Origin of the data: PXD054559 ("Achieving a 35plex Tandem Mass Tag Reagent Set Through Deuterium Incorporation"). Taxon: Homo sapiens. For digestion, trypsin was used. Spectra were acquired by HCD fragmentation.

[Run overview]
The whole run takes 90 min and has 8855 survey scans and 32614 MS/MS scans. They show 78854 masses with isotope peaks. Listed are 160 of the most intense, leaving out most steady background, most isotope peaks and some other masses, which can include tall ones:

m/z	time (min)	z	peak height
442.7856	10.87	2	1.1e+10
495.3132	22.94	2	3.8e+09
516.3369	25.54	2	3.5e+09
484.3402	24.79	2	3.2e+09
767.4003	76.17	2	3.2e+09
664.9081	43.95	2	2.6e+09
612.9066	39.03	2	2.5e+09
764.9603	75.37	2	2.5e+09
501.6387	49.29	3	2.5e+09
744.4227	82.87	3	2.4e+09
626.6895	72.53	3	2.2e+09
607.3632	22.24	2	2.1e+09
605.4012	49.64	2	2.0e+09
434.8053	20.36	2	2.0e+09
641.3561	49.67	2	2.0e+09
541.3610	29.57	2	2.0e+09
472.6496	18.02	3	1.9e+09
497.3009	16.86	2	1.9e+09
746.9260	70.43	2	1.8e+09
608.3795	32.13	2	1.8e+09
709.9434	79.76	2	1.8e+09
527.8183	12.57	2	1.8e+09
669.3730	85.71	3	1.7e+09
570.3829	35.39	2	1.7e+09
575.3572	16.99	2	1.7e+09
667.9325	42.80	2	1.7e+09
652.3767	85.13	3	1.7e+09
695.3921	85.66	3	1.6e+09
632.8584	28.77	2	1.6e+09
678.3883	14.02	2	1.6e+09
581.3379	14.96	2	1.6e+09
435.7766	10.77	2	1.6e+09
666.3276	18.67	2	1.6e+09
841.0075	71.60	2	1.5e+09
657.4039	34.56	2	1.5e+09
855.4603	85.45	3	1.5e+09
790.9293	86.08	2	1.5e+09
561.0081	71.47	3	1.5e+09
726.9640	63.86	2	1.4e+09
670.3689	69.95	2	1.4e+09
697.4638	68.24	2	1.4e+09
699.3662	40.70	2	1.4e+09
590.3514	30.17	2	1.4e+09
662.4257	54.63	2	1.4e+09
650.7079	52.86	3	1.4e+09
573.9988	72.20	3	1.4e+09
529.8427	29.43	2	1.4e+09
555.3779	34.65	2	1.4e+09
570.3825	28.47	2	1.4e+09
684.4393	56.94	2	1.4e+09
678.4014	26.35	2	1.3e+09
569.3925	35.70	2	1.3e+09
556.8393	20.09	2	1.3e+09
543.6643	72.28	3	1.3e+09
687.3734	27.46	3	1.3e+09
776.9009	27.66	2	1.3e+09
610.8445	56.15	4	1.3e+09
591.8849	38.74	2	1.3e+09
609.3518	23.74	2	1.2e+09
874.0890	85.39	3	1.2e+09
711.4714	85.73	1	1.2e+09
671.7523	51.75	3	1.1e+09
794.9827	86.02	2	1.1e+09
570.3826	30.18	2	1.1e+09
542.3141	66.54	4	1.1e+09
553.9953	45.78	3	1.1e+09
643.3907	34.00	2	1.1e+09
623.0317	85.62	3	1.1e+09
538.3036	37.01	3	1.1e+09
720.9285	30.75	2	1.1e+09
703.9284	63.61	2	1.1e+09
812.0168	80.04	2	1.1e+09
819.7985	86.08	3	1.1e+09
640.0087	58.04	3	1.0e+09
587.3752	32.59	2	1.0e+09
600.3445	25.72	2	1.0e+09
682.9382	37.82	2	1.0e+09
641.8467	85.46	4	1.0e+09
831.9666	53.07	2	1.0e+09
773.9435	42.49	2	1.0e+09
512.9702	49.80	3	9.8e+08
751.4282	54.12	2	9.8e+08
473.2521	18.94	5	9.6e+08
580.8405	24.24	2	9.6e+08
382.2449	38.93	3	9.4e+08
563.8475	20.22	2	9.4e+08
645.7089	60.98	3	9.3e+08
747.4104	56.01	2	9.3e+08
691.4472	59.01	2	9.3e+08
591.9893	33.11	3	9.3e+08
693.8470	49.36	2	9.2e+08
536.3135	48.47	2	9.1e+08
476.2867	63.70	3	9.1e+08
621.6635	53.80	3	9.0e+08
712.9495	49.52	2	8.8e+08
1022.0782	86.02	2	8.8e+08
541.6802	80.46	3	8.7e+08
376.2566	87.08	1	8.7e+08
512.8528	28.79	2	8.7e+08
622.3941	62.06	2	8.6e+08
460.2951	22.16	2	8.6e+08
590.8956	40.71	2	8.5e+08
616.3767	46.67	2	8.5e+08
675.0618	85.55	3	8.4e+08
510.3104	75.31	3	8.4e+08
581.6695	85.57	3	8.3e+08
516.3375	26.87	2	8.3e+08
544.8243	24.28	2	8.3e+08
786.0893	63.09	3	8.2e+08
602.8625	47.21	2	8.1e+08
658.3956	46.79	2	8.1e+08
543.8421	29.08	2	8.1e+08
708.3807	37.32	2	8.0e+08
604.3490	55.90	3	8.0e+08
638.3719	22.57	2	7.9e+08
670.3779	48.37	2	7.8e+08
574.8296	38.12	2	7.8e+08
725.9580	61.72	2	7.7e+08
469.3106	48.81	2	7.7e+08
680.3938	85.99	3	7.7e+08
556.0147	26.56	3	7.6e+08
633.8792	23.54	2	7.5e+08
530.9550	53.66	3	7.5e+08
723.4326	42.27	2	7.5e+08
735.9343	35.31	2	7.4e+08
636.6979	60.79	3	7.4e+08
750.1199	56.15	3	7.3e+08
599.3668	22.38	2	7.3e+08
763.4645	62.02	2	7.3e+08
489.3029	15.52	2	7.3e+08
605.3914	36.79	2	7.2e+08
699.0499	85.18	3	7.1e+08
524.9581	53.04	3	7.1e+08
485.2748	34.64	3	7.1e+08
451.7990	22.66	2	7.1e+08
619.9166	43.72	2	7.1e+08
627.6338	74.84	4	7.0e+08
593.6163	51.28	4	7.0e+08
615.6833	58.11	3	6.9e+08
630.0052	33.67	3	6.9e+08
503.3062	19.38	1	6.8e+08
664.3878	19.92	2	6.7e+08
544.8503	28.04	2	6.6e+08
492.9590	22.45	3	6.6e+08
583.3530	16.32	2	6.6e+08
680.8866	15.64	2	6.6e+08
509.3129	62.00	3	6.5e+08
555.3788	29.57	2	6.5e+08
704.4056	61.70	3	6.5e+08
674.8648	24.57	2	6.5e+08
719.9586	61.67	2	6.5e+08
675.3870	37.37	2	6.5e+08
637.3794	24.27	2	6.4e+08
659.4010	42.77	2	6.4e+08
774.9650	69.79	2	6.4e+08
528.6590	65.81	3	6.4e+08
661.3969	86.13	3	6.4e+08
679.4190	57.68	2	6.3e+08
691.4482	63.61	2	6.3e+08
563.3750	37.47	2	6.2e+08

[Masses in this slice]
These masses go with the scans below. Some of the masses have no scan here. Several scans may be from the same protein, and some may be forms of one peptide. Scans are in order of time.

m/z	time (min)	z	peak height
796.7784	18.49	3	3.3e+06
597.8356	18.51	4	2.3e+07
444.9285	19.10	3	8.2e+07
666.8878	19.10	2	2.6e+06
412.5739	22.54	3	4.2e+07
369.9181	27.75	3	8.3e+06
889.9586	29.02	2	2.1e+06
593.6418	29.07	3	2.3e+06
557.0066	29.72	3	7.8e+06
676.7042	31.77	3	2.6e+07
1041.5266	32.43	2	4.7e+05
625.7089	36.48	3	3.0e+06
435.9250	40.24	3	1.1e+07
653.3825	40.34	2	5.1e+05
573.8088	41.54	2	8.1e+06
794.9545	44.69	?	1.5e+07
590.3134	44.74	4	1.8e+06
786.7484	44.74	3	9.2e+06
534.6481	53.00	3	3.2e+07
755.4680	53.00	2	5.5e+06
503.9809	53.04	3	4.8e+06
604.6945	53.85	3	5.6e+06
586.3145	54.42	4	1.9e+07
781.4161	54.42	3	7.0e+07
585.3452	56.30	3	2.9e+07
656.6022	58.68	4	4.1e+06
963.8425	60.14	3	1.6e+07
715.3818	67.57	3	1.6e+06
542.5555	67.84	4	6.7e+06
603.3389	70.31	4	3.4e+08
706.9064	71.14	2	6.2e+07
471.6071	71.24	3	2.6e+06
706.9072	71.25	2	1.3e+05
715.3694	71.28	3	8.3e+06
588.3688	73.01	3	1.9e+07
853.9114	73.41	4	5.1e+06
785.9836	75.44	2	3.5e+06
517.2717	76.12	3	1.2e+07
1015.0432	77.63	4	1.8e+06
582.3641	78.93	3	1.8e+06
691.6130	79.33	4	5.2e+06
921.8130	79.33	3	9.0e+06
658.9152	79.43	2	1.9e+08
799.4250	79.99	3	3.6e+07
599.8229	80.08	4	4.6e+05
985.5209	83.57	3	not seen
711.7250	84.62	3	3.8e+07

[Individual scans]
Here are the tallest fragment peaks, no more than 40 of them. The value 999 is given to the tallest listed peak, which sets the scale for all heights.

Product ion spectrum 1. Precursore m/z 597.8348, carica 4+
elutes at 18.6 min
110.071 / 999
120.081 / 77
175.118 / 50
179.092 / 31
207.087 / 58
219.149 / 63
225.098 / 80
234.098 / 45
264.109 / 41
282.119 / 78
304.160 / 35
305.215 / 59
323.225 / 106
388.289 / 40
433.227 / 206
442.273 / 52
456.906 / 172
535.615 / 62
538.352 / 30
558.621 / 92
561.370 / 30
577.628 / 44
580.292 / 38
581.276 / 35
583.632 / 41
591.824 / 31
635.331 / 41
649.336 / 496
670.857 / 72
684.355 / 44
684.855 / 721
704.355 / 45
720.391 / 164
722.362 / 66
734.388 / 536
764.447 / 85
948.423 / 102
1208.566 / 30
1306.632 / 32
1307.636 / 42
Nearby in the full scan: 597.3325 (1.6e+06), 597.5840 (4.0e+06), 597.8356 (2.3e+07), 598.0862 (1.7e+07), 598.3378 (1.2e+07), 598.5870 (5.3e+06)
Assigned peaks:
whole tag 305.215
y7 3+ 442.273
y2 538.352
b3 635.331
b4-H2O 704.355
b4 722.362
y4 764.447
Top hit: (+304.21)-NSESVDQGAK(+304.21)PESK(+304.21)
Chance of being right: 90%
Protein: Protein FAM114A2 (FAM114A2, Q9NRY5)

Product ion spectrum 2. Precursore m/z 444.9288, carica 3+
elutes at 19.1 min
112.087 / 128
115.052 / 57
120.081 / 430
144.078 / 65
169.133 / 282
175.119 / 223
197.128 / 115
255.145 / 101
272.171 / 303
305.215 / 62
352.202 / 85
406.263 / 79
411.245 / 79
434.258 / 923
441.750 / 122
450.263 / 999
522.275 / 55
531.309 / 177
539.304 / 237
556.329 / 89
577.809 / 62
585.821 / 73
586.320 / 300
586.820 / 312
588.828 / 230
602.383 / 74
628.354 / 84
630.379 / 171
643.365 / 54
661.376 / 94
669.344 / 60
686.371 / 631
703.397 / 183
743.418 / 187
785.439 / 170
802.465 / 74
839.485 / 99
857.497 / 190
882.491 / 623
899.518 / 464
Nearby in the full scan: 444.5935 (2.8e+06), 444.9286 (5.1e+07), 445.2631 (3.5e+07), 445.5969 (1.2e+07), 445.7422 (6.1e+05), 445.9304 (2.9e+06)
Assigned peaks:
immonium R-NH3 112.087
immonium F 120.081
internal PV-CO 169.133
y1 175.119
internal PV 197.128
y2-NH3 255.145
y2 272.171
whole tag 305.215
y5 2+ 352.202
a1 406.263
y3-NH3 411.245
b1 434.258
y7-NH3 2+ 441.750
y7 2+ 450.263
b2 531.309
y4-NH3 539.304
y4 556.329
a3 602.383
internal PVFQR 628.354
b3 630.379
y5-NH3 686.371
y5 703.397
y6-NH3 785.439
y6 802.465
y7-NH3 882.491
y7 899.518
Top hit: (+304.21)-EPVFQRPR
Chance of being right: 99%
Protein: Small ribosomal subunit protein mS23 (MRPS23, Q9Y3D9)

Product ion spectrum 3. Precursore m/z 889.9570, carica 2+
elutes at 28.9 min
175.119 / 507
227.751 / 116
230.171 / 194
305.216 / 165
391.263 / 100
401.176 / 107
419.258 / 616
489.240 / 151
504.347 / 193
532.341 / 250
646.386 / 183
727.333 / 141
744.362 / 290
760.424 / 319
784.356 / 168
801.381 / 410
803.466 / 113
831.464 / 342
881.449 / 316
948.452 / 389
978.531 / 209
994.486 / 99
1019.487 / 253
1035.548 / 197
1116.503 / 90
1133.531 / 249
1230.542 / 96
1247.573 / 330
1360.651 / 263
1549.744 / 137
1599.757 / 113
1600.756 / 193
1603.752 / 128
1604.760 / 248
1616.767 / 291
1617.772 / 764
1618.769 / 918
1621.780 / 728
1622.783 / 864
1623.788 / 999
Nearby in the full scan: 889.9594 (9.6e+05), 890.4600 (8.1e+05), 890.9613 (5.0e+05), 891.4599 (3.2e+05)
Assigned peaks:
y1 175.119
whole tag 305.216
a1 391.263
y3-NH3 401.176
b1 419.258
y4 489.240
a2 504.347
b2 532.341
b3 646.386
y7-NH3 727.333
y7 744.362
b4 760.424
y8-NH3 784.356
y8 801.381
a5 803.466
b5 831.464
prec-NH3 2+ 881.449
y9 948.452
b6 978.531
y10 1019.487
b7 1035.548
y11-NH3 1116.503
y11 1133.531
y12-NH3 1230.542
y12 1247.573
y13 1360.651
Top hit: (+304.21)-NINNAFGPGTANER
Chance of being right: 99%
Protein: Histone-lysine N-methyltransferase SETMAR (SETMAR, Q53H47)

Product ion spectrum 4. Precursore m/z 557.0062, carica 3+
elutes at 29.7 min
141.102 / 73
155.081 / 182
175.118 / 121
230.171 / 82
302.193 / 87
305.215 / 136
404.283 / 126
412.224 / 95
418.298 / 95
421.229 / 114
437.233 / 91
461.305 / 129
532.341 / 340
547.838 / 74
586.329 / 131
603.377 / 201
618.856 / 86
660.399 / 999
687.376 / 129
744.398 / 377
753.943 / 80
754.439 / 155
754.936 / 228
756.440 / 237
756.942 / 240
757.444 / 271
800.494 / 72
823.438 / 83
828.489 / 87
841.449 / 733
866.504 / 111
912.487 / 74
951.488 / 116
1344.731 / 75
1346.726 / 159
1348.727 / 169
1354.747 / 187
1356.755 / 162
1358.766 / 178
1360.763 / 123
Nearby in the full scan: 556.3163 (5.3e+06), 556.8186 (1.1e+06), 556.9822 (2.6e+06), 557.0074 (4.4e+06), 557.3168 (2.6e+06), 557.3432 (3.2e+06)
Assigned peaks:
whole tag 305.215
b1 418.298
y5 866.504
Top hit: (+304.21)-LQTRPGFNK(+304.21)
Chance of being right: 75%
Protein: Histone deacetylase complex subunit SAP30L (SAP30L, Q9HAJ7), if the peptide is right

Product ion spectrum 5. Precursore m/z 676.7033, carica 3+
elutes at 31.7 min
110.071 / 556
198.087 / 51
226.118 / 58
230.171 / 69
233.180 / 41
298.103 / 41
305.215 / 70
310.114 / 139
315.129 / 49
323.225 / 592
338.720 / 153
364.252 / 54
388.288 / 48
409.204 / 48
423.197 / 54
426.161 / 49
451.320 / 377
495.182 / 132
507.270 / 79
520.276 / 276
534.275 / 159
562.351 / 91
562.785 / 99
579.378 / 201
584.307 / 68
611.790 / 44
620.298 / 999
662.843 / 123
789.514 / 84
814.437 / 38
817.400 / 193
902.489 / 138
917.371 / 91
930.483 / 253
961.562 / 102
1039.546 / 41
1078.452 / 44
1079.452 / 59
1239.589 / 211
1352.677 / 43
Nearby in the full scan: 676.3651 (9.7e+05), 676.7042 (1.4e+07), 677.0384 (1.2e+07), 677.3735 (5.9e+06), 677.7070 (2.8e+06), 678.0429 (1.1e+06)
Assigned peaks:
immonium H 110.071
internal PQ 226.118
whole tag 305.215
internal HGD 310.114
internal DAQ 315.129
y3 2+ 338.720
internal LHGD 423.197
y1 451.320
b7 2+ 534.275
y2-NH3 562.351
b8 2+ 562.785
y2 579.378
b9-NH3 2+ 611.790
b9 2+ 620.298
y4 789.514
b5 817.400
a6 902.489
b6 930.483
y6 961.562
b9 1239.589
b10 1352.677
Top hit: (+304.21)-Q(-17.03)DAQSLHGDIPQK(+304.21)
Chance of being right: 40%
Runners-up: (+304.21)-QDAQ(-17.03)SLHGDIPQK(+304.21) [35%]
The site of the modification is ambiguous.
Protein: Nucleolar RNA helicase 2 (DDX21, Q9NR30), if the peptide is right

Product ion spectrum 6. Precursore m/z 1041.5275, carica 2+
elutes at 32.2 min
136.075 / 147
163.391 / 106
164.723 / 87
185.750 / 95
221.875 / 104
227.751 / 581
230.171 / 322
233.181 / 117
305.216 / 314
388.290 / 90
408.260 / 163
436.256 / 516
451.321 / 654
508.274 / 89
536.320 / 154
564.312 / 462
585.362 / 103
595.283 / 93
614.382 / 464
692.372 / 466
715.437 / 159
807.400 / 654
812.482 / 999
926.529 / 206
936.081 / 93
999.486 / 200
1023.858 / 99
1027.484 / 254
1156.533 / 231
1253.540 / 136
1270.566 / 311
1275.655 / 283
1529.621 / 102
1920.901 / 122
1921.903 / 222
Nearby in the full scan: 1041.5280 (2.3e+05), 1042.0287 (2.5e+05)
Assigned peaks:
immonium Y 136.075
whole tag 305.216
a1 408.260
b1 436.256
y1 451.321
a2 536.320
b2 564.312
y2 614.382
b3 692.372
y3 715.437
b4 807.400
y4 812.482
y5 926.529
a6 999.486
b6 1027.484
b7 1156.533
b8-NH3 1253.540
b8 1270.566
y8 1275.655
Top hit: (+304.21)-MQQN(+0.98)GYENPTYK(+304.21)
Chance of being right: 99%
Protein: Amyloid-beta precursor protein (APP, P05067)

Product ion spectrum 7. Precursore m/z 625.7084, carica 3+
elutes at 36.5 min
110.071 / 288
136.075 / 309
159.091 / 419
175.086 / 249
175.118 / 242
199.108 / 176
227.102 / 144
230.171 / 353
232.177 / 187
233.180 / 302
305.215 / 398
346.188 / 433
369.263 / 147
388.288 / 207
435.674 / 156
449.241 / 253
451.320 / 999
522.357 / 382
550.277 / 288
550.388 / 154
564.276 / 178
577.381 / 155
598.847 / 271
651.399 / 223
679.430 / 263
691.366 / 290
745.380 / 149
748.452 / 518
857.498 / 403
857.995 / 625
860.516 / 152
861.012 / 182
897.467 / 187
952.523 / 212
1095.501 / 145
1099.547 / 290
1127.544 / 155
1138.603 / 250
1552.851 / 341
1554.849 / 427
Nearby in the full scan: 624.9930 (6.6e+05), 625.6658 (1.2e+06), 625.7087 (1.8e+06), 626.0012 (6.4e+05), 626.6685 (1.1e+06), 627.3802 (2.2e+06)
Assigned peaks:
immonium W 159.091
whole tag 305.215
b1 2+ 369.263
y1 451.320
y2 550.388
b5 2+ 598.847
y3 679.430
y6 952.523
y7 1138.603
Top hit: (+304.21)-K(+304.21)WGTDEVK(+304.21)
Chance of being right: 99%
Protein: Annexin A4 (ANXA4, P09525)

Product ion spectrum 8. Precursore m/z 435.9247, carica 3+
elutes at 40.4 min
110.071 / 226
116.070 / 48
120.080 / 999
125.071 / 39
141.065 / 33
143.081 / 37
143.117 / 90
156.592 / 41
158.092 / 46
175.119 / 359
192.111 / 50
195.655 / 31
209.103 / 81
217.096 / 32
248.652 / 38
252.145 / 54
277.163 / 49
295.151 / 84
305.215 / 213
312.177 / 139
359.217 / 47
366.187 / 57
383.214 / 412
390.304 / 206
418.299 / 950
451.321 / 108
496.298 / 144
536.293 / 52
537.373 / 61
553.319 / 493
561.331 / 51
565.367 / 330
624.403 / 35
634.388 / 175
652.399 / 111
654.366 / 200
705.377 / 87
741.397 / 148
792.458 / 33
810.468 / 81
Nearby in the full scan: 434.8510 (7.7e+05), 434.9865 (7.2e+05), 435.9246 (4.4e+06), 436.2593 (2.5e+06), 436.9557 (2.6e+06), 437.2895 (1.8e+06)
Assigned peaks:
immonium H 110.071
immonium F 120.080
y2 2+ 156.592
y1-NH3 158.092
y1 175.119
y3 2+ 192.111
internal AH 209.103
y4 2+ 248.652
y5 2+ 277.163
y2-NH3 295.151
whole tag 305.215
y2 312.177
y3-NH3 366.187
y3 383.214
a1 390.304
b1 418.299
y4 496.298
y5-NH3 536.293
a2 537.373
y5 553.319
b2 565.367
a3 624.403
b3-H2O 634.388
b3 652.399
y6 654.366
y7 741.397
b5-H2O 792.458
b5 810.468
Top hit: (+304.21)-LFSTGLAHR
Chance of being right: 99%
Protein: ATP-dependent RNA helicase DDX51 (DDX51, Q8N8A6)

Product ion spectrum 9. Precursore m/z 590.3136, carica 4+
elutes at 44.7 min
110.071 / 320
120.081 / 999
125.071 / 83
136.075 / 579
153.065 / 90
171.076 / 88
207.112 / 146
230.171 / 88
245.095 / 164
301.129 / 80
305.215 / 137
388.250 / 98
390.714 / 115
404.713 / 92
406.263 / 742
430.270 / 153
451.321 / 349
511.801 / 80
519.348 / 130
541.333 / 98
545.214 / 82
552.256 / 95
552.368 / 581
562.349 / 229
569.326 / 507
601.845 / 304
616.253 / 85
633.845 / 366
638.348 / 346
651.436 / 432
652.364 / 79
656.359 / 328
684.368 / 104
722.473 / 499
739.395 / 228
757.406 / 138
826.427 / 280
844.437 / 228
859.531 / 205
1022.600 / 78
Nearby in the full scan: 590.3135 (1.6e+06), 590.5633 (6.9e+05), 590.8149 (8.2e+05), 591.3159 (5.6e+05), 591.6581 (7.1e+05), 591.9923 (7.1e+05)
Assigned peaks:
immonium H 110.071
immonium F 120.081
immonium Y 136.075
internal PM(+15.99) 245.095
internal YH 301.129
whole tag 305.215
b1 406.263
y5 2+ 430.270
y1 451.321
y6 2+ 511.801
a2 541.333
internal PM(+15.99)YH 545.214
y2 552.368
b2 569.326
y8-CH4SO 2+ 601.845
internal PM(+15.99)YHA 616.253
y8 2+ 633.845
b3-H2O 638.348
y3 651.436
b3 656.359
y9 2+ 684.368
y4 722.473
b4-H2O 739.395
b4 757.406
b5-H2O 826.427
b5 844.437
y5 859.531
y6 1022.600
Top hit: (+304.21)-TYSTSFTPM(+15.99)YHAVTK(+304.21)
Chance of being right: 99%
Protein: Glutathione reductase, mitochondrial (GSR, P00390)

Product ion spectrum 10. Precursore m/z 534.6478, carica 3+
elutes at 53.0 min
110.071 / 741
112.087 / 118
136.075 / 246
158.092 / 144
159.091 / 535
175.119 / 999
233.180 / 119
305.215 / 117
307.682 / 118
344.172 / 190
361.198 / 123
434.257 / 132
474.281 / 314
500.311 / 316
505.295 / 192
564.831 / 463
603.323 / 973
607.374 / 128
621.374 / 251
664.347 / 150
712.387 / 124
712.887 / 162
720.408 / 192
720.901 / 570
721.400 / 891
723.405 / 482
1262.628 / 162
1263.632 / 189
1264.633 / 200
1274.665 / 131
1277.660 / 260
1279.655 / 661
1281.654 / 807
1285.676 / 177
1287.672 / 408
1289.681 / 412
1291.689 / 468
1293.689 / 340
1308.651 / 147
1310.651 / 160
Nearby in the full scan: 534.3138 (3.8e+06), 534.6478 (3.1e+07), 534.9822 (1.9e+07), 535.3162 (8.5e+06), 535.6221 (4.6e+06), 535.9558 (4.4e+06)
Assigned peaks:
immonium R-NH3 112.087
y1-NH3 158.092
immonium W 159.091
y1 175.119
whole tag 305.215
y2-NH3 344.172
y2 361.198
y3 474.281
b3 2+ 500.311
b4 2+ 564.831
y4 603.323
b5 2+ 621.374
Top hit: (+304.21)-FK(+304.21)DELWR
Chance of being right: 95%
Protein: Ribosomal oxygenase 2 (RIOX2, Q8IUF8)

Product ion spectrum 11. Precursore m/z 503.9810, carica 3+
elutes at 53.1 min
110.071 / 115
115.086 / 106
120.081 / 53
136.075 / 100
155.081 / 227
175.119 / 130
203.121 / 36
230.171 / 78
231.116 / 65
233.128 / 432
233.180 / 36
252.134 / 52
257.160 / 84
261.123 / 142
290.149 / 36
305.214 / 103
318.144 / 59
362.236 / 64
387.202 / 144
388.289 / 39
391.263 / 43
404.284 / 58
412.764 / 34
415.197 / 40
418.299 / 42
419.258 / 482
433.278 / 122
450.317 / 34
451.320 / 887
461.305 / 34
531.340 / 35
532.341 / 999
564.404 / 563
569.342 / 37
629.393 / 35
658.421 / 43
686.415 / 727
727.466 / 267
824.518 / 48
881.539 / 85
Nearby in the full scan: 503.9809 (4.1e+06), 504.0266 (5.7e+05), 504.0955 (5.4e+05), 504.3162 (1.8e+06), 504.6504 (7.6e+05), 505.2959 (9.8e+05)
Assigned peaks:
immonium Y 136.075
internal PG 155.081
internal PY-CO 233.128
internal PGP 252.134
internal PY 261.123
whole tag 305.214
internal GPY 318.144
b1 362.236
a2 391.263
y4 2+ 412.764
internal PGPY 415.197
b2 419.258
y1 451.320
b3 532.341
y2 564.404
b4 629.393
a5 658.421
b5 686.415
y3 727.466
y4 824.518
y5 881.539
Top hit: (+304.21)-GGLPGPYIK(+304.21)
Chance of being right: 99%
Protein: Inosine triphosphate pyrophosphatase (ITPA, Q9BY32)

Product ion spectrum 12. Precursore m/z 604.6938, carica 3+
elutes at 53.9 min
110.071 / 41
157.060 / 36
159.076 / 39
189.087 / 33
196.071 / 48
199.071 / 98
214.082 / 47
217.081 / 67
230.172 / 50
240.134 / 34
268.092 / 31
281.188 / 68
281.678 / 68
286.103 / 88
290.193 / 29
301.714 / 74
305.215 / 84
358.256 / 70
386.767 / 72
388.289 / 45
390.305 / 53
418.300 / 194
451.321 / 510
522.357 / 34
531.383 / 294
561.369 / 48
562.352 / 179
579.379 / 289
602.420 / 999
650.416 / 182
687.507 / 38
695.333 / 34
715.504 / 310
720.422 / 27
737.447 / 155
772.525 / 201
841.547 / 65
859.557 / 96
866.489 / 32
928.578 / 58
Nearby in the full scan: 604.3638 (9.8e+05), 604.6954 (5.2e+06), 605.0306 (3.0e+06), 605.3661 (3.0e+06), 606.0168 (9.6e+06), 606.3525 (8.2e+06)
Assigned peaks:
internal SA 159.076
internal SE-CO 189.087
internal SE-H2O 199.071
internal SE 217.081
y2-NH3 2+ 281.678
y2 2+ 290.193
whole tag 305.215
a1 390.305
b1 418.300
y1 451.321
b2 531.383
y2-H2O 561.369
y2-NH3 562.352
y2 579.379
b3 602.420
y3 650.416
a4 687.507
b4 715.504
y4-NH3 720.422
y4 737.447
b5 772.525
b6-H2O 841.547
b6 859.557
y5 866.489
b7-H2O 928.578
Top hit: (+304.21)-LIAIGSSESAQK(+304.21)
Chance of being right: 99%
Protein: N(G),N(G)-dimethylarginine dimethylaminohydrolase 1 (DDAH1, O94760)

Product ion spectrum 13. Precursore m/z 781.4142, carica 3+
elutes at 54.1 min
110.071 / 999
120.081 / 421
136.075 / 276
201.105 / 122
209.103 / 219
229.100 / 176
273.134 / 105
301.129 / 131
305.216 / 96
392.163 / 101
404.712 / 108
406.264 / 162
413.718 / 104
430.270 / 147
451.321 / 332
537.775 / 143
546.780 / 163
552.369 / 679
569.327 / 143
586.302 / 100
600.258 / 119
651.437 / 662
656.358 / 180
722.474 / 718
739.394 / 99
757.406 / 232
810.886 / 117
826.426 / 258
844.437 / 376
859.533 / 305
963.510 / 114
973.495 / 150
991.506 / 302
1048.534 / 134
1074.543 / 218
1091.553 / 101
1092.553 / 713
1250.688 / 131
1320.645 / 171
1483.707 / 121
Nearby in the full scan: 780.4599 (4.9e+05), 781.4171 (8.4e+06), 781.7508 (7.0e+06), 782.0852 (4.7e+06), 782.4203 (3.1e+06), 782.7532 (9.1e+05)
Relative to scan 9, the neutral mass is about 16.00 Da lighter. Recurring here: scan 9's b4, b5, y1, y2, y3, y4, y5 and y5 2+.
Assigned peaks:
immonium H 110.071
immonium F 120.081
immonium Y 136.075
internal PM-CO 201.105
internal HA 209.103
internal PM 229.100
internal YH-CO 273.134
internal YH 301.129
whole tag 305.216
internal PMY 392.163
b1 406.264
y5 2+ 430.270
y1 451.321
y2 552.369
b2 569.327
internal PMYHA 600.258
y3 651.437
b3 656.358
y4 722.474
b4-H2O 739.394
b4 757.406
b11 2+ 810.886
b5-H2O 826.426
b5 844.437
y5 859.533
a6 963.510
b6-H2O 973.495
b6 991.506
b7-H2O 1074.543
b7 1092.553
y8 1250.688
b9 1320.645
b10 1483.707
Top hit: (+304.21)-TYSTSFTPMYHAVTK(+304.21)
Chance of being right: 99%
Protein: Glutathione reductase, mitochondrial (GSR, P00390)

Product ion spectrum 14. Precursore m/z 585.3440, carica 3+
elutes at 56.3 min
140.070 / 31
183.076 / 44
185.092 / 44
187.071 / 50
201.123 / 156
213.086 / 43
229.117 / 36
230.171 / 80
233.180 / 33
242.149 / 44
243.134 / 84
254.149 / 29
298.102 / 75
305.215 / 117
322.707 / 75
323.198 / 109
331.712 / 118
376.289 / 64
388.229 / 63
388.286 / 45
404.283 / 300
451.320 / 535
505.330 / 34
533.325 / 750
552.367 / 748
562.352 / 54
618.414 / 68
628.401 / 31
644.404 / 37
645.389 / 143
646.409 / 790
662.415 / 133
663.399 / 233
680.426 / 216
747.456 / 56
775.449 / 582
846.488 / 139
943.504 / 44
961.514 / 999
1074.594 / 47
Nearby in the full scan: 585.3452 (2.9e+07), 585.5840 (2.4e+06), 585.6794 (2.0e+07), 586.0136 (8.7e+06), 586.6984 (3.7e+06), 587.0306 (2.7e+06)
Assigned peaks:
internal AD 187.071
internal DL-CO 201.123
internal DL 229.117
internal LQ 242.149
internal EL 243.134
whole tag 305.215
y3-H2O 2+ 331.712
a1 376.289
b1 404.283
y1 451.320
a2 505.330
b2 533.325
y2 552.367
a3 618.414
b3-H2O 628.401
b3 646.409
y3-H2O 662.415
y3-NH3 663.399
y3 680.426
a4 747.456
b4 775.449
b5 846.488
b6-H2O 943.504
b6 961.514
b7 1074.594
Top hit: (+304.21)-VELEADLQTK(+304.21)
Chance of being right: 99%
Protein: RILP-like protein 1 (RILPL1, Q5EBL4)

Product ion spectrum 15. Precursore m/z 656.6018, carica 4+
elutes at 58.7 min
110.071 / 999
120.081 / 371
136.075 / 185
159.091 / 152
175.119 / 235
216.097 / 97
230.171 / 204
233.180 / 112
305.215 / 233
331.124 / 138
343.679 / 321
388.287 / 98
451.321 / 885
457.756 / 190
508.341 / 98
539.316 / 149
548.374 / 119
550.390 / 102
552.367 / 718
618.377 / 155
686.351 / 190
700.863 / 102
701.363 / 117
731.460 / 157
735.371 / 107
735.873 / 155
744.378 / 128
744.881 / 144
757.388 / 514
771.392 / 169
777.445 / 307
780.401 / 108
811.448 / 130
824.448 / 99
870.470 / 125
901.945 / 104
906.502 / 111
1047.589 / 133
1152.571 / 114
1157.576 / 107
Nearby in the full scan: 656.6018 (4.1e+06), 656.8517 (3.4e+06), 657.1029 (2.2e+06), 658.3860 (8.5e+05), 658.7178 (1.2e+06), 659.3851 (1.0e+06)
Assigned peaks:
immonium H 110.071
immonium W 159.091
whole tag 305.215
internal GDTG 331.124
y1 451.321
y2 552.367
b3 618.377
b4 731.460
y13-H2O 2+ 780.401
Top hit: (+304.21)-DVVIWEHTDSAAGDTGITK(+304.21)
Chance of being right: 60%
Protein: Terminal uridylyltransferase 7 (TUT7, Q5VYS8), if the peptide is right

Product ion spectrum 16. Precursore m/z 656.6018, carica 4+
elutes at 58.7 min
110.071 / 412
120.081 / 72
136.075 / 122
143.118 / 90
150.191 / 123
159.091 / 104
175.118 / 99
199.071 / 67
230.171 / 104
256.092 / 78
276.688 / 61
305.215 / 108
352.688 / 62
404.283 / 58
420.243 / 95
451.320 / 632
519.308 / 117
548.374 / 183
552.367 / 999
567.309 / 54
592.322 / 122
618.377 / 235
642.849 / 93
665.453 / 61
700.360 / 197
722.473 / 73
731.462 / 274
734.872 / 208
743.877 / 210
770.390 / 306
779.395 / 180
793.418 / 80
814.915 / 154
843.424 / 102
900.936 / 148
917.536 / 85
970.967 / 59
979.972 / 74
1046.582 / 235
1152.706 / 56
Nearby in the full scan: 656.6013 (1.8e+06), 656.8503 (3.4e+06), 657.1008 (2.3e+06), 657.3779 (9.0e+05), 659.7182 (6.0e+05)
Assigned peaks:
immonium H 110.071
immonium W 159.091
y2 2+ 276.688
whole tag 305.215
b1 420.243
y1 451.320
b2 519.308
y2 552.367
b7 2+ 592.322
b3 618.377
b8 2+ 642.849
y3 665.453
b9 2+ 700.360
y4 722.473
b4 731.462
b10-H2O 2+ 734.872
b10 2+ 743.877
b11-H2O 2+ 770.390
b11 2+ 779.395
b12 2+ 814.915
b13 2+ 843.424
b14 2+ 900.936
b5 917.536
b16-H2O 2+ 970.967
b16 2+ 979.972
b6 1046.582
Top hit: (+304.21)-DVVIWEHTDSAAGDTGITK(+304.21)
Chance of being right: 99%
Protein: Terminal uridylyltransferase 7 (TUT7, Q5VYS8)

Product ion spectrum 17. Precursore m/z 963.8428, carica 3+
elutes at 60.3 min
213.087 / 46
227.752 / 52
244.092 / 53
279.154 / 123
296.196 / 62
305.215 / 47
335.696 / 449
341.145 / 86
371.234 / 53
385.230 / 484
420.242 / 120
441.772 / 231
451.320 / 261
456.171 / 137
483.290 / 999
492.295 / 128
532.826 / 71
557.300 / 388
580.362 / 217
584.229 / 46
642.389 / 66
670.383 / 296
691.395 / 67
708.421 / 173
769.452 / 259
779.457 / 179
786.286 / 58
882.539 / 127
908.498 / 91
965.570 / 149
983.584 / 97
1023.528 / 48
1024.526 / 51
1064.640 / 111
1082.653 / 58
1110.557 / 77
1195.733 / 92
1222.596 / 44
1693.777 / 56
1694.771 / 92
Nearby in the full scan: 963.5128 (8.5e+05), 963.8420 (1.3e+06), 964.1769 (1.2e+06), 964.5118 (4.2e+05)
Assigned peaks:
internal PD 213.087
internal DQ 244.092
b2 2+ 279.154
whole tag 305.215
b3 2+ 335.696
internal PDQ 341.145
b4 2+ 385.230
b1 420.242
b5 2+ 441.772
y1 451.320
internal PDQD 456.171
b6-H2O 2+ 483.290
b6 2+ 492.295
b7-H2O 2+ 532.826
b2 557.300
y2 580.362
internal PDQDQ 584.229
a3 642.389
b3 670.383
y3-NH3 691.395
y3 708.421
b4 769.452
y4 779.457
b5 882.539
y5 908.498
b6-H2O 965.570
b6 983.584
y6 1023.528
y6 M+1 1024.526
b7-H2O 1064.640
b7 1082.653
y7 1110.557
b8 1195.733
y12 1693.777
y12 M+1 1694.771
Top hit: (+304.21)-DHIVLTVLPDQDQSDEAQEK(+304.21) with an M+1 precursor
Chance of being right: 90%
Protein: Ribosomal oxygenase 2 (RIOX2, Q8IUF8)

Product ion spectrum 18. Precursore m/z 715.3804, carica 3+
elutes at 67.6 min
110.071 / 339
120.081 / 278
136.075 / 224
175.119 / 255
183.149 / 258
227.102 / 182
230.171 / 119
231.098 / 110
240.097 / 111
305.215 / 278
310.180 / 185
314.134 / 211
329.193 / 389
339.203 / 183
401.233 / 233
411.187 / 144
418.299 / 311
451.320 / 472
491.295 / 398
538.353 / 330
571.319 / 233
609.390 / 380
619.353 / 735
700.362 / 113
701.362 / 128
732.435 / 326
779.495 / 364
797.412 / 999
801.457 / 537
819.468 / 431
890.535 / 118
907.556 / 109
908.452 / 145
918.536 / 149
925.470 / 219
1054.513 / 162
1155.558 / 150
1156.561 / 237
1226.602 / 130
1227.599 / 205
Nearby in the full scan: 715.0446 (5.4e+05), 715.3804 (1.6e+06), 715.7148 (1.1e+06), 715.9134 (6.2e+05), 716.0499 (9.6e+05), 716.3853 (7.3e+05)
Assigned peaks:
y1 175.119
internal PE 227.102
internal TE 231.098
whole tag 305.215
y3 329.193
b1 491.295
y5 571.319
b2 619.353
y6 700.362
b3 732.435
y7 797.412
b4-H2O 801.457
b4 819.468
a5 890.535
y8-NH3 908.452
b5 918.536
y8 925.470
y9 1054.513
y10 1155.558
y11 1226.602
Top hit: (+304.21)-WQLSVATEQPELEGPR
Chance of being right: 99%
Protein: Nucleolar RNA helicase 2 (DDX21, Q9NR30)

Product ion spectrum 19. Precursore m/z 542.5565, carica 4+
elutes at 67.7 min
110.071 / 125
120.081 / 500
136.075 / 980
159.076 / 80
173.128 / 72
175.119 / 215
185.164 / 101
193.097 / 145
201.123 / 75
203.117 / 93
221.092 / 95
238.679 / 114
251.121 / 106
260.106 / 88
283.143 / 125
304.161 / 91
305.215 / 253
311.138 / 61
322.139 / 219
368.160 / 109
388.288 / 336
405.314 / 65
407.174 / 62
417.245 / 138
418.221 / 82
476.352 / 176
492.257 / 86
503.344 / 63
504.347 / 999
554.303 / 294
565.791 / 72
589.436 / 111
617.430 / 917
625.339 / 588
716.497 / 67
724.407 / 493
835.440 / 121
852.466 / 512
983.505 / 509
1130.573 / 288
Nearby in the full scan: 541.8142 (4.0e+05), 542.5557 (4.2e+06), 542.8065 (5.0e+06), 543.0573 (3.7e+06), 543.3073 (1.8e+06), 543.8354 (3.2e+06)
Assigned peaks:
immonium H 110.071
immonium F 120.081
immonium Y 136.075
internal TG 159.076
internal VT-CO 173.128
y1 175.119
internal GY-CO 193.097
internal VT 201.123
internal GY 221.092
internal MQ 260.106
internal YF-CO 283.143
y2 304.161
whole tag 305.215
internal YF 311.138
internal TGY 322.139
internal GYF 368.160
a1 405.314
internal FMQ 407.174
y3 417.245
y7-NH3 2+ 418.221
a2 476.352
y8 2+ 492.257
b2 504.347
y4 554.303
y9 2+ 565.791
a3 589.436
b3 617.430
y5 625.339
b4 716.497
y6 724.407
y7-NH3 835.440
y7 852.466
y8 983.505
y9 1130.573
Top hit: K(+304.21)ALVTGYFMQVAHLER
Chance of being right: 95%
Protein: ATP-dependent RNA helicase DHX15 (DHX15, O43143)

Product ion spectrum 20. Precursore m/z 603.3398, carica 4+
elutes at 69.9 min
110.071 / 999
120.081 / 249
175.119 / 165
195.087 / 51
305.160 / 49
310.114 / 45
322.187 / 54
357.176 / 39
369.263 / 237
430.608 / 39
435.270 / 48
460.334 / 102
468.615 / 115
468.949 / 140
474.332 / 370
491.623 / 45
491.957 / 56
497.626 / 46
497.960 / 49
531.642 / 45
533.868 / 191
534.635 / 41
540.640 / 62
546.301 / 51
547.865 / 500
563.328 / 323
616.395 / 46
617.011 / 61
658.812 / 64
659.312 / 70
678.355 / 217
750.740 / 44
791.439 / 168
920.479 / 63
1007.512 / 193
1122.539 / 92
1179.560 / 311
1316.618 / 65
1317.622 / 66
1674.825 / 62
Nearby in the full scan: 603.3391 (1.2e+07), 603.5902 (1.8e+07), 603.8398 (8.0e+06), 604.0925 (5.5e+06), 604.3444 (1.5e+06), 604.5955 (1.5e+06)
Assigned peaks:
immonium H 110.071
immonium F 120.081
y1 175.119
internal HG 195.087
y2-NH3 305.160
internal HGD 310.114
y2 322.187
internal IDQ 357.176
b1 2+ 369.263
y3 435.270
b7 3+ 468.615
b7 3+ M+1 468.949
b3 2+ 474.332
b8 3+ 497.626
b8 3+ M+1 497.960
b9 3+ 540.640
y4-NH3 546.301
b4 2+ 547.865
y4 563.328
b5 2+ 616.395
y11 2+ 658.812
y11 2+ M+1 659.312
y5 678.355
y6 791.439
y7 920.479
y8 1007.512
y9 1122.539
y10 1179.560
y11 1316.618
y11 M+1 1317.622
Top hit: (+304.21)-K(+304.21)PLFHGDSEIDQLFR
Chance of being right: 99%
Protein: Cyclin-dependent kinase 1 (CDK1, P06493)

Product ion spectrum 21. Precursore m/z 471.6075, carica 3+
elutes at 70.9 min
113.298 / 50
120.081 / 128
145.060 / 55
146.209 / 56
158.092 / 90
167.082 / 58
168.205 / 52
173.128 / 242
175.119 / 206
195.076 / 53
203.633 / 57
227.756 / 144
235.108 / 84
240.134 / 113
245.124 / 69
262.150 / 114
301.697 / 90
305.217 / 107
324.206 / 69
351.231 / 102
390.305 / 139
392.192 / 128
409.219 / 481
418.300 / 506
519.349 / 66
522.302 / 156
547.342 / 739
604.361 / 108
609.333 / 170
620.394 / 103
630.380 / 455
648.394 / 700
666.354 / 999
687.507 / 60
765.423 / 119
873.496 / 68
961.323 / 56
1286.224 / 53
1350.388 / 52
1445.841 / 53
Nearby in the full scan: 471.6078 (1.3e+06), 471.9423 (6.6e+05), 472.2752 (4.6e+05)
Assigned peaks:
immonium F 120.081
internal GS 145.060
y1-NH3 158.092
y1 175.119
internal FS 235.108
y2-NH3 245.124
y2 262.150
a1 390.305
y3-NH3 392.192
y3 409.219
b1 418.300
a2 519.349
y4 522.302
b2 547.342
y5 609.333
a3 620.394
b3-H2O 630.380
b3 648.394
y6 666.354
y7 765.423
b6-H2O 873.496
Top hit: (+304.21)-LETVGSIFSR
Chance of being right: 99%
Protein: Small ribosomal subunit protein mS23 (MRPS23, Q9Y3D9)

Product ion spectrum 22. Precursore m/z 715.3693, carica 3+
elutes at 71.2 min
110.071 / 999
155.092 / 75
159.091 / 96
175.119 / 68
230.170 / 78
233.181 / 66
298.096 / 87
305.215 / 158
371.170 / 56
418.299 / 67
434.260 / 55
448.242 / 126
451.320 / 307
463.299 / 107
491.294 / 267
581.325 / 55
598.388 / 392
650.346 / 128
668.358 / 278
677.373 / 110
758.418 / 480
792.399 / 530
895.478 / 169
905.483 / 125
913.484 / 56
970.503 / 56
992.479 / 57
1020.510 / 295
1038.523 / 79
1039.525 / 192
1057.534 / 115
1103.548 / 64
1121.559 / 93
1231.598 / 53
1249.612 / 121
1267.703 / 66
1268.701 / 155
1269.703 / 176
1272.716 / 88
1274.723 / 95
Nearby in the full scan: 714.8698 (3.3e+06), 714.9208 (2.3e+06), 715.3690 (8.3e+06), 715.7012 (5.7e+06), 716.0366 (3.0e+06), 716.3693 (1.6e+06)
Assigned peaks:
immonium H 110.071
immonium W 159.091
internal HC(+57.02) 298.096
whole tag 305.215
y4 2+ 448.242
y1 451.320
a1 463.299
b1 491.294
y2 598.388
b2 677.373
y3 758.418
b3 792.399
y4 895.478
b4 905.483
b5 1020.510
b6-H2O 1103.548
b6 1121.559
b7-H2O 1231.598
b7 1249.612
Top hit: (+304.21)-WWDLDTQHC(+57.02)FK(+304.21)
Chance of being right: 99%
Protein: WD repeat-containing protein 3 (WDR3, Q9UNX4)

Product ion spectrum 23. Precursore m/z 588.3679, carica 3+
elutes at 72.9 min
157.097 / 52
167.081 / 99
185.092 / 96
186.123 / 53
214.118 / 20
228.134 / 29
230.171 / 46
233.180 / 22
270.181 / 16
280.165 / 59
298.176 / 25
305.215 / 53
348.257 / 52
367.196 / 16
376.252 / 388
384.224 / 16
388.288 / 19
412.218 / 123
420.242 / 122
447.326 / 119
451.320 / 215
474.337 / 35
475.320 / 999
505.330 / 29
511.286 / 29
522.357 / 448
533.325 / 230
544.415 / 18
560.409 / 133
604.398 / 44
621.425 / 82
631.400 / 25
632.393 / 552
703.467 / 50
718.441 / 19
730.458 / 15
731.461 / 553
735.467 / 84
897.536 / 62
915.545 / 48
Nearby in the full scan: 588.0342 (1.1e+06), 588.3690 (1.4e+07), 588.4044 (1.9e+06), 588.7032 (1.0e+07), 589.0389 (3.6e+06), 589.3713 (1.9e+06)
Assigned peaks:
internal PS-CO 157.097
internal PS-H2O 167.081
internal PS 185.092
internal NV-CO 186.123
internal NV 214.118
internal LN 228.134
internal PSL-H2O 280.165
internal PSL 298.176
whole tag 305.215
internal PSLN 412.218
b1 420.242
y1 451.320
a2 505.330
internal PSLNV 511.286
y2 522.357
b2 533.325
a3 604.398
y3 621.425
b3 632.393
a4 703.467
y4-NH3 718.441
b4 731.461
y4 735.467
b6-H2O 897.536
b6 915.545
Top hit: (+304.21)-DIVVPSLNVAK(+304.21)
Chance of being right: 99%
Protein: Exocyst complex component 3 (EXOC3, O60645)

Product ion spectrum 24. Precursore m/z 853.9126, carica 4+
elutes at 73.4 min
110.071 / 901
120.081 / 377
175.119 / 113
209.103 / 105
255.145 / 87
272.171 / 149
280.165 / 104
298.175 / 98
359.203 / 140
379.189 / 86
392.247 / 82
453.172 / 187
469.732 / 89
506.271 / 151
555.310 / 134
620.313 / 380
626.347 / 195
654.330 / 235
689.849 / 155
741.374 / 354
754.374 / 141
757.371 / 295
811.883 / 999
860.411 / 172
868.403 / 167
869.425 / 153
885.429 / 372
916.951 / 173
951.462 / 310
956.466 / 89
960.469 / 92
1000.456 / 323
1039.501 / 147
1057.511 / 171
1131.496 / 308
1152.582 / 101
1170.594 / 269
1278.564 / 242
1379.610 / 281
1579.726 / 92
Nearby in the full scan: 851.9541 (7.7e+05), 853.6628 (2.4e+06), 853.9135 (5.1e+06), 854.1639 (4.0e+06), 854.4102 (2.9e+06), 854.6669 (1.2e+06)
Assigned peaks:
immonium H 110.071
immonium F 120.081
y1 175.119
internal HA 209.103
y2-NH3 255.145
y2 272.171
internal PLS-H2O 280.165
internal PLS 298.175
y3 359.203
y6 2+ 379.189
b1 392.247
internal HAED 453.172
y4 506.271
b2 555.310
y5 620.313
b3 626.347
b9 2+ 654.330
b10 2+ 689.849
b4 741.374
b11 2+ 754.374
y6 757.371
b12 2+ 811.883
b13 2+ 860.411
y7-NH3 868.403
b5 869.425
y7 885.429
b14 2+ 916.951
b15-H2O 2+ 951.462
b6 956.466
b15 2+ 960.469
y8 1000.456
b7-H2O 1039.501
b7 1057.511
y9 1131.496
b8-H2O 1152.582
b8 1170.594
y10 1278.564
y11 1379.610
y13 1579.726
Top hit: (+304.21)-SYADQSTLHAEDPLSITFMDQHNFSPR with an M+1 precursor
Chance of being right: 99%
Protein: Receptor-type tyrosine-protein phosphatase kappa (PTPRK, Q15262)

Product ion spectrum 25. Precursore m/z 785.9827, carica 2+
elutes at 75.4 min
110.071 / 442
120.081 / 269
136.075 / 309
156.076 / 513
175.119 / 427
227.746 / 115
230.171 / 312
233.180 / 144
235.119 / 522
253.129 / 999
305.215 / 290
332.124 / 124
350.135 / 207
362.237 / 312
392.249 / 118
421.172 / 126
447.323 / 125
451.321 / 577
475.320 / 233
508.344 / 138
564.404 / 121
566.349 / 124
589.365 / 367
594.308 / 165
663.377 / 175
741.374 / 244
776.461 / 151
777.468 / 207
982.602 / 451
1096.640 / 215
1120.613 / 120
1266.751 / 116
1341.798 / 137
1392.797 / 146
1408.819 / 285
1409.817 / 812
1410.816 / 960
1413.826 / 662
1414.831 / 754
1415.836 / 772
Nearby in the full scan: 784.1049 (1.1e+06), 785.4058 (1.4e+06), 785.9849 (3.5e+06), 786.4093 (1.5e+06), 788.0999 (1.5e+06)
Assigned peaks:
y1 175.119
whole tag 305.215
b1 362.237
a2 447.323
b2 475.320
b3 589.365
prec-NH3 2+ 777.468
y9 982.602
y10 1096.640
Top hit: (+304.21)-GLNPGTLNILVR
Chance of being right: 90%
Protein: Receptor-type tyrosine-protein phosphatase kappa (PTPRK, Q15262)

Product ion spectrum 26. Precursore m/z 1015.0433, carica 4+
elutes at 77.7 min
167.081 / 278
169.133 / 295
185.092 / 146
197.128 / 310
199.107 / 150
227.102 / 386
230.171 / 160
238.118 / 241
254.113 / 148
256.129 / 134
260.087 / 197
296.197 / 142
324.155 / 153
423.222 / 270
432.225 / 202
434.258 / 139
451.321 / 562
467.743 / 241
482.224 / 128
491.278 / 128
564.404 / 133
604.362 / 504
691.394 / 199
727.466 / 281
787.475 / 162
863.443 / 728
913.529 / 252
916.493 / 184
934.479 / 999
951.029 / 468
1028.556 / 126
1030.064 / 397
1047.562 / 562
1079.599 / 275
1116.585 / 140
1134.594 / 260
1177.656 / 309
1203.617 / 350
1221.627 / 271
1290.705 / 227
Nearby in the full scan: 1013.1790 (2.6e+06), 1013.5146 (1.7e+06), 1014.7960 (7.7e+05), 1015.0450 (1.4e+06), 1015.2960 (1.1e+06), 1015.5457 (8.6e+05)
Assigned peaks:
internal SP-H2O 167.081
internal PV-CO 169.133
internal SP 185.092
internal PV 197.128
internal TP 199.107
internal PE 227.102
internal PSA-H2O 238.118
internal PSA 256.129
internal SGD 260.087
internal PVV 296.197
internal PEP 324.155
internal PEPV 423.222
b1 434.258
y1 451.321
internal PSAPE 482.224
b2 491.278
y2 564.404
b3 604.362
b4 691.394
y3 727.466
y8 2+ 787.475
b6 863.443
y5 913.529
b7 934.479
y11 2+ 951.029
y6 1028.556
y13 2+ 1030.064
b8 1047.562
y14 2+ 1079.599
b9-H2O 1116.585
b9 1134.594
y16 2+ 1177.656
b10-H2O 1203.617
b10 1221.627
y18 2+ 1290.705
Top hit: (+304.21)-EGLSGDALSSPSAPEPVVGTPDDK(+304.21)LDADYIK(+304.21) with an M+1 precursor
Chance of being right: 99%
Protein: SEC14-like protein 1 (SEC14L1, Q92503)

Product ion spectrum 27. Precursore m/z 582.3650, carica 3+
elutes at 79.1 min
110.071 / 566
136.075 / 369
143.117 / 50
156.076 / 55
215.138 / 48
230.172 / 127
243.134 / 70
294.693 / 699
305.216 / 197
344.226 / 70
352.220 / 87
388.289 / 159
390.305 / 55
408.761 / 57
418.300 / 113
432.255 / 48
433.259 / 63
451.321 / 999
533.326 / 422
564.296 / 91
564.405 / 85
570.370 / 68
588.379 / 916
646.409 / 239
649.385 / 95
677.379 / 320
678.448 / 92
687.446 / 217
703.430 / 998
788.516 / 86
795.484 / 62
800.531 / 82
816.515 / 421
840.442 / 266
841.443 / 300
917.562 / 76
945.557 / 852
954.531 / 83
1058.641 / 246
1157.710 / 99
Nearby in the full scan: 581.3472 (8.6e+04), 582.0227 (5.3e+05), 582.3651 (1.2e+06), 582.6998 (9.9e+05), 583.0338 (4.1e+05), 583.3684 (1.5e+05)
Assigned peaks:
immonium H 110.071
internal LE-CO 215.138
internal LE 243.134
y2 2+ 294.693
whole tag 305.216
y3 2+ 344.226
a1 390.305
b1 418.300
y1 451.321
b2 533.326
y2-H2O 570.370
y2 588.379
b3 646.409
y3 687.446
b4 703.430
a5 788.516
y4 800.531
b5 816.515
a6 917.562
b6 945.557
b7 1058.641
b8 1157.710
Top hit: (+304.21)-LDIGLELVHK(+304.21)
Chance of being right: 99%
Protein: Tudor and KH domain-containing protein (TDRKH, Q9Y2W6)

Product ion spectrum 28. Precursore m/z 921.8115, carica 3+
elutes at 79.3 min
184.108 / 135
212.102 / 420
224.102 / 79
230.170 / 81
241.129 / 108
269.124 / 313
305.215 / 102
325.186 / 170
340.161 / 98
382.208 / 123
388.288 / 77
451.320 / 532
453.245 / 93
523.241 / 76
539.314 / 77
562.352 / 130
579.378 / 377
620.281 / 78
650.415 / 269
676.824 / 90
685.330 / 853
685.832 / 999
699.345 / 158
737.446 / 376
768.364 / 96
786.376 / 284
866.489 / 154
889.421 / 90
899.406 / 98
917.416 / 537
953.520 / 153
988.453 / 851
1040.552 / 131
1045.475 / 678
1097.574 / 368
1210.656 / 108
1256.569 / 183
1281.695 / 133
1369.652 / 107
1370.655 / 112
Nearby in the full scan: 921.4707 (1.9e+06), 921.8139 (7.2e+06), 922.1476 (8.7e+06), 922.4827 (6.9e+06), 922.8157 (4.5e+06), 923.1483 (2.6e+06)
Compared with scan 12, this peptide measures about 951.35 Da heavier. Recurring here: scan 12's y1, y2, y3, y4 and y5. Shifted by that mass: that scan's b1 to 1369.652 (b10 here).
Assigned peaks:
internal PN-CO 184.108
internal PN 212.102
internal GPN 269.124
whole tag 305.215
internal PNL 325.186
internal AGPN 340.161
internal GPNL 382.208
y1 451.320
b2 539.314
y2-NH3 562.352
y2 579.378
y3 650.415
b3 699.345
y4 737.446
b4-H2O 768.364
b4 786.376
y5 866.489
a5 889.421
b5-H2O 899.406
b5 917.416
y6 953.520
b6 988.453
y7 1040.552
b7 1045.475
y8 1097.574
y9 1210.656
b9 1256.569
y10 1281.695
b10 1369.652
b10 M+1 1370.655
Top hit: (+304.21)-SFC(+57.02)SMAGPNLIAIGSSESAQK(+304.21)
Chance of being right: 99%
Protein: N(G),N(G)-dimethylarginine dimethylaminohydrolase 1 (DDAH1, O94760)

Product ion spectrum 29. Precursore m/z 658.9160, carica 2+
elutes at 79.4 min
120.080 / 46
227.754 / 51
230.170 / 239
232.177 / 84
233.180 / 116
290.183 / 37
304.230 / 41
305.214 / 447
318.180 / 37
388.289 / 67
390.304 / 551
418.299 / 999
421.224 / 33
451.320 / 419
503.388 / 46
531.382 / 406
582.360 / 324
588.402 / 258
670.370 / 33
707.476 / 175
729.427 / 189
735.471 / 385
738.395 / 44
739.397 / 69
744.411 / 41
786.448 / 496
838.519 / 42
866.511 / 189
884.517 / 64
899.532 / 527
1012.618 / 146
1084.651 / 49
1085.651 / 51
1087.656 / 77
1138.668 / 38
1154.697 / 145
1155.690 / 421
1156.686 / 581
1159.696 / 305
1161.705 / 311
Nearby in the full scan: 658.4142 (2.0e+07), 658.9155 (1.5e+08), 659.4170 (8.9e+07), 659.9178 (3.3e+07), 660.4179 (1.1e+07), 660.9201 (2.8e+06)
Assigned peaks: none
Top hit: none found

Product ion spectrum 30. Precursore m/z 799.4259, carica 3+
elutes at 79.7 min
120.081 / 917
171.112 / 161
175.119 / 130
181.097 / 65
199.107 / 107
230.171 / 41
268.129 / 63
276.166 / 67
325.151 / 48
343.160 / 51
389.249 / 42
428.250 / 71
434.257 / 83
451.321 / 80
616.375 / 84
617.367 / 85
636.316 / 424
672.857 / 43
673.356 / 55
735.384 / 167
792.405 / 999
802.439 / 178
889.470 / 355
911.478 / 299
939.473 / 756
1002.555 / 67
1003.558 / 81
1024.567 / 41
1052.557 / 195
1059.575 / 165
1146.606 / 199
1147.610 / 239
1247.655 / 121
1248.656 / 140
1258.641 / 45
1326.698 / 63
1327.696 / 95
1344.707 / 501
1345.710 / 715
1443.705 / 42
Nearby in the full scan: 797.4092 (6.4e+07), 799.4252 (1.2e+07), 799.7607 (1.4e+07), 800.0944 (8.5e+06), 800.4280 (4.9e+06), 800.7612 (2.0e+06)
Assigned peaks:
immonium F 120.081
internal GL 171.112
y1 175.119
internal PT-H2O 181.097
internal PT 199.107
y2 276.166
internal PTSG 343.160
y3 389.249
b1 434.257
y5 616.375
b3 636.316
y13 2+ 672.857
y13 2+ M+1 673.356
b4 735.384
b5 792.405
y7 802.439
y8 889.470
a6 911.478
b6 939.473
y9 1002.555
y9 M+1 1003.558
a7 1024.567
b7 1052.557
y10 1059.575
y11 1146.606
y11 M+1 1147.610
y12 1247.655
y12 M+1 1248.656
y13-H2O 1326.698
y13-H2O M+1 1327.696
y13 1344.707
y13 M+1 1345.710
Top hit: (+304.21)-ESDVGFIPTSGLSGENLITR
Chance of being right: 99%
Protein: HBS1-like protein (HBS1L, Q9Y450)

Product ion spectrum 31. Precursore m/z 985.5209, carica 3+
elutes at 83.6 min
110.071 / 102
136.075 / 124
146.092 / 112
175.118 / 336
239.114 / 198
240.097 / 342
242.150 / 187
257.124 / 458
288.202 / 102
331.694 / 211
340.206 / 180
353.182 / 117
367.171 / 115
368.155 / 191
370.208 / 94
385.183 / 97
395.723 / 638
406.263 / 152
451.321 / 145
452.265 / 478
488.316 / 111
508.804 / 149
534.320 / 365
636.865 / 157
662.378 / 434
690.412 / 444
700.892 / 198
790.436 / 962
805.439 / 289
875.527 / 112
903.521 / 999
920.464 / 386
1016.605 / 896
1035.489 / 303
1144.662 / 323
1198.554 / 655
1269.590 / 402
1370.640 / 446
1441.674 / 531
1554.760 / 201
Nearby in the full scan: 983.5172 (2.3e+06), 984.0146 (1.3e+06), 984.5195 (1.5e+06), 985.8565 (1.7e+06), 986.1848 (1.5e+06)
Assigned peaks:
immonium Y 136.075
y1 175.118
internal QL 242.150
internal QQ 257.124
y2 288.202
internal QQL 370.208
internal QQQ 385.183
b1 406.263
y4 488.316
b2 534.320
b3 662.378
y6 690.412
b4 790.436
y7 805.439
a5 875.527
b5 903.521
y8 920.464
b6 1016.605
y9 1035.489
b7 1144.662
y10 1198.554
y11 1269.590
y12 1370.640
y13 1441.674
y14 1554.760
Top hit: (+304.21)-TQQQLLQQQLATAYDDDTTSLLR
Chance of being right: 99%
Protein: Afadin- and alpha-actinin-binding protein (SSX2IP, Q9Y2D8)

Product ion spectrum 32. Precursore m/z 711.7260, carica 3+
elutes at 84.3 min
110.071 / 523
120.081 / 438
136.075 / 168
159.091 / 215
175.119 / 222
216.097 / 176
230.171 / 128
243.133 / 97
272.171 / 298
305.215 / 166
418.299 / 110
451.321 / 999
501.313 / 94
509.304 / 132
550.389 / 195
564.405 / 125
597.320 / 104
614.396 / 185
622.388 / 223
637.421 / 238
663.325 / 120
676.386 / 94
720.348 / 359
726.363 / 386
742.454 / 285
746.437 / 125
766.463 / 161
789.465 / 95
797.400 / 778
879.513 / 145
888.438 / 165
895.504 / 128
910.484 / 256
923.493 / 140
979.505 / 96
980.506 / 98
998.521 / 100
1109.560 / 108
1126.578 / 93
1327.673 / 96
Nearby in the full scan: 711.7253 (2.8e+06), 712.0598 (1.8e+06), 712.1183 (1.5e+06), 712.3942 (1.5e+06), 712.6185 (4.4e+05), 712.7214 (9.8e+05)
Assigned peaks:
immonium Y 136.075
internal SQ 216.097
internal LE 243.133
whole tag 305.215
y1 451.321
y2 550.389
b2 597.320
y3 637.421
b3 726.363
y4 766.463
b4 797.400
y5 895.504
b5 910.484
b6-H2O 979.505
b6-H2O M+1 980.506
Top hit: (+304.21)-YEEALSQLEESVK(+304.21)
Chance of being right: 99%
Protein: ATP-dependent RNA helicase DDX51 (DDX51, Q8N8A6)
Probable co-eluting peptide: (+304.21)-GFLWDEGFHQLVVQR/3 at m/z 712.38, with y1 175.119, y4 501.313, b2 509.304, y5 614.396, b3 622.388, y6 742.454, y7 879.513, b5 923.493, b7 1109.560, y11 1327.673

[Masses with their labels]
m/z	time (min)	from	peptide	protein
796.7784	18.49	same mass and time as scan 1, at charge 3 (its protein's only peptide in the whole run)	(+304.21)-NSESVDQGAK(+304.21)PESK(+304.21)	FAM114A2 (rests on one peptide)
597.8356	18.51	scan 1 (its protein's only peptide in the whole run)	(+304.21)-NSESVDQGAK(+304.21)PESK(+304.21)	FAM114A2 (rests on one peptide)
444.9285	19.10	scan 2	(+304.21)-EPVFQRPR	MRPS23
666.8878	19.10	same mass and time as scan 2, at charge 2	(+304.21)-EPVFQRPR	MRPS23
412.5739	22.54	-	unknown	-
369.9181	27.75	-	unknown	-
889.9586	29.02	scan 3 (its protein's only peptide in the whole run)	(+304.21)-NINNAFGPGTANER	SETMAR (rests on one peptide)
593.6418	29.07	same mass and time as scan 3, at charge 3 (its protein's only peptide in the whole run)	(+304.21)-NINNAFGPGTANER	SETMAR (rests on one peptide)
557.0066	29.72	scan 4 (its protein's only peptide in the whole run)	(+304.21)-LQTRPGFNK(+304.21) (uncertain)	SAP30L, if the peptide is right (rests on one peptide)
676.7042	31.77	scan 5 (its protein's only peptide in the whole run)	(+304.21)-Q(-17.03)DAQSLHGDIPQK(+304.21) (only a guess)	DDX21, if the peptide is right (rests on one peptide)
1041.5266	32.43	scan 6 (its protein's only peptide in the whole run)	(+304.21)-MQQN(+0.98)GYENPTYK(+304.21)	APP (rests on one peptide)
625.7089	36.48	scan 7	(+304.21)-K(+304.21)WGTDEVK(+304.21)	ANXA4
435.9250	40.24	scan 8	(+304.21)-LFSTGLAHR	DDX51
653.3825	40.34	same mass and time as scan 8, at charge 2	(+304.21)-LFSTGLAHR	DDX51
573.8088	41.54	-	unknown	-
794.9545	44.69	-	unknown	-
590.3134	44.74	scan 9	(+304.21)-TYSTSFTPM(+15.99)YHAVTK(+304.21)	GSR
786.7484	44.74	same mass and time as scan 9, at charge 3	(+304.21)-TYSTSFTPM(+15.99)YHAVTK(+304.21)	GSR
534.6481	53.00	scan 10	(+304.21)-FK(+304.21)DELWR	RIOX2
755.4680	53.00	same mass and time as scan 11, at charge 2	(+304.21)-GGLPGPYIK(+304.21)	ITPA
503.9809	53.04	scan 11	(+304.21)-GGLPGPYIK(+304.21)	ITPA
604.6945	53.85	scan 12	(+304.21)-LIAIGSSESAQK(+304.21)	DDAH1
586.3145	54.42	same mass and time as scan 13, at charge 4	(+304.21)-TYSTSFTPMYHAVTK(+304.21)	GSR
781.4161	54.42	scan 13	(+304.21)-TYSTSFTPMYHAVTK(+304.21)	GSR
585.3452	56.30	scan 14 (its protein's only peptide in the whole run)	(+304.21)-VELEADLQTK(+304.21)	RILPL1 (rests on one peptide)
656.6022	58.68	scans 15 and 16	(+304.21)-DVVIWEHTDSAAGDTGITK(+304.21)	TUT7
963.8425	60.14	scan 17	(+304.21)-DHIVLTVLPDQDQSDEAQEK(+304.21) with an M+1 precursor	RIOX2
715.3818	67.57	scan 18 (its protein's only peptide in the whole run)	(+304.21)-WQLSVATEQPELEGPR	DDX21 (rests on one peptide)
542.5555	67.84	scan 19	K(+304.21)ALVTGYFMQVAHLER	DHX15
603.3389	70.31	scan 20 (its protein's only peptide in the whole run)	(+304.21)-K(+304.21)PLFHGDSEIDQLFR	CDK1 (rests on one peptide)
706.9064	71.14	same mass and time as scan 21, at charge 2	(+304.21)-LETVGSIFSR	MRPS23
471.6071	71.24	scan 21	(+304.21)-LETVGSIFSR	MRPS23
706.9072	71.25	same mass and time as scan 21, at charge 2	(+304.21)-LETVGSIFSR	MRPS23
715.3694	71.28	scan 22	(+304.21)-WWDLDTQHC(+57.02)FK(+304.21)	WDR3
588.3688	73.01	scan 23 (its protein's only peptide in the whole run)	(+304.21)-DIVVPSLNVAK(+304.21)	EXOC3 (rests on one peptide)
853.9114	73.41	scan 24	(+304.21)-SYADQSTLHAEDPLSITFMDQHNFSPR with an M+1 precursor	PTPRK
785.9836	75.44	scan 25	(+304.21)-GLNPGTLNILVR	PTPRK
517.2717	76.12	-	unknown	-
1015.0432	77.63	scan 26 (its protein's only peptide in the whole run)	(+304.21)-EGLSGDALSSPSAPEPVVGTPDDK(+304.21)LDADYIK(+304.21) with an M+1 precursor	SEC14L1 (rests on one peptide)
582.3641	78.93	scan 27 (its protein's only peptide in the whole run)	(+304.21)-LDIGLELVHK(+304.21)	TDRKH (rests on one peptide)
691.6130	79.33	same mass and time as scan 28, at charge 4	(+304.21)-SFC(+57.02)SMAGPNLIAIGSSESAQK(+304.21)	DDAH1
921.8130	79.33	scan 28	(+304.21)-SFC(+57.02)SMAGPNLIAIGSSESAQK(+304.21)	DDAH1
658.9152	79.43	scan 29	unknown	-
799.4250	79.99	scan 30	(+304.21)-ESDVGFIPTSGLSGENLITR	HBS1L
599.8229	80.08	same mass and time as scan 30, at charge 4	(+304.21)-ESDVGFIPTSGLSGENLITR	HBS1L
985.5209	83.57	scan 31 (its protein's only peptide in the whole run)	(+304.21)-TQQQLLQQQLATAYDDDTTSLLR	SSX2IP (rests on one peptide)
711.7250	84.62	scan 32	(+304.21)-YEEALSQLEESVK(+304.21)	DDX51

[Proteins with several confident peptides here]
- Scans 2 and 21: 2 peptides of Small ribosomal subunit protein mS23 (MRPS23, Q9Y3D9). These scans cover residues 6-15 and 43-50 of its 190 residues.
- Scans 8 and 32: 2 peptides of ATP-dependent RNA helicase DDX51 (DDX51, Q8N8A6). These scans cover residues 451-459 and 646-658 of its 666 residues.
- Scans 10 and 17: 2 peptides of Ribosomal oxygenase 2 (RIOX2, Q8IUF8). These scans cover residues 143-149 and 370-389 of its 465 residues.
- Scans 12 and 28: 2 peptides of N(G),N(G)-dimethylarginine dimethylaminohydrolase 1 (DDAH1, O94760). These scans cover residues 176-196 of its 285 residues.
- Scans 24 and 25: 2 peptides of Receptor-type tyrosine-protein phosphatase kappa (PTPRK, Q15262). These scans cover residues 117-128 and 804-830 of its 1439 residues.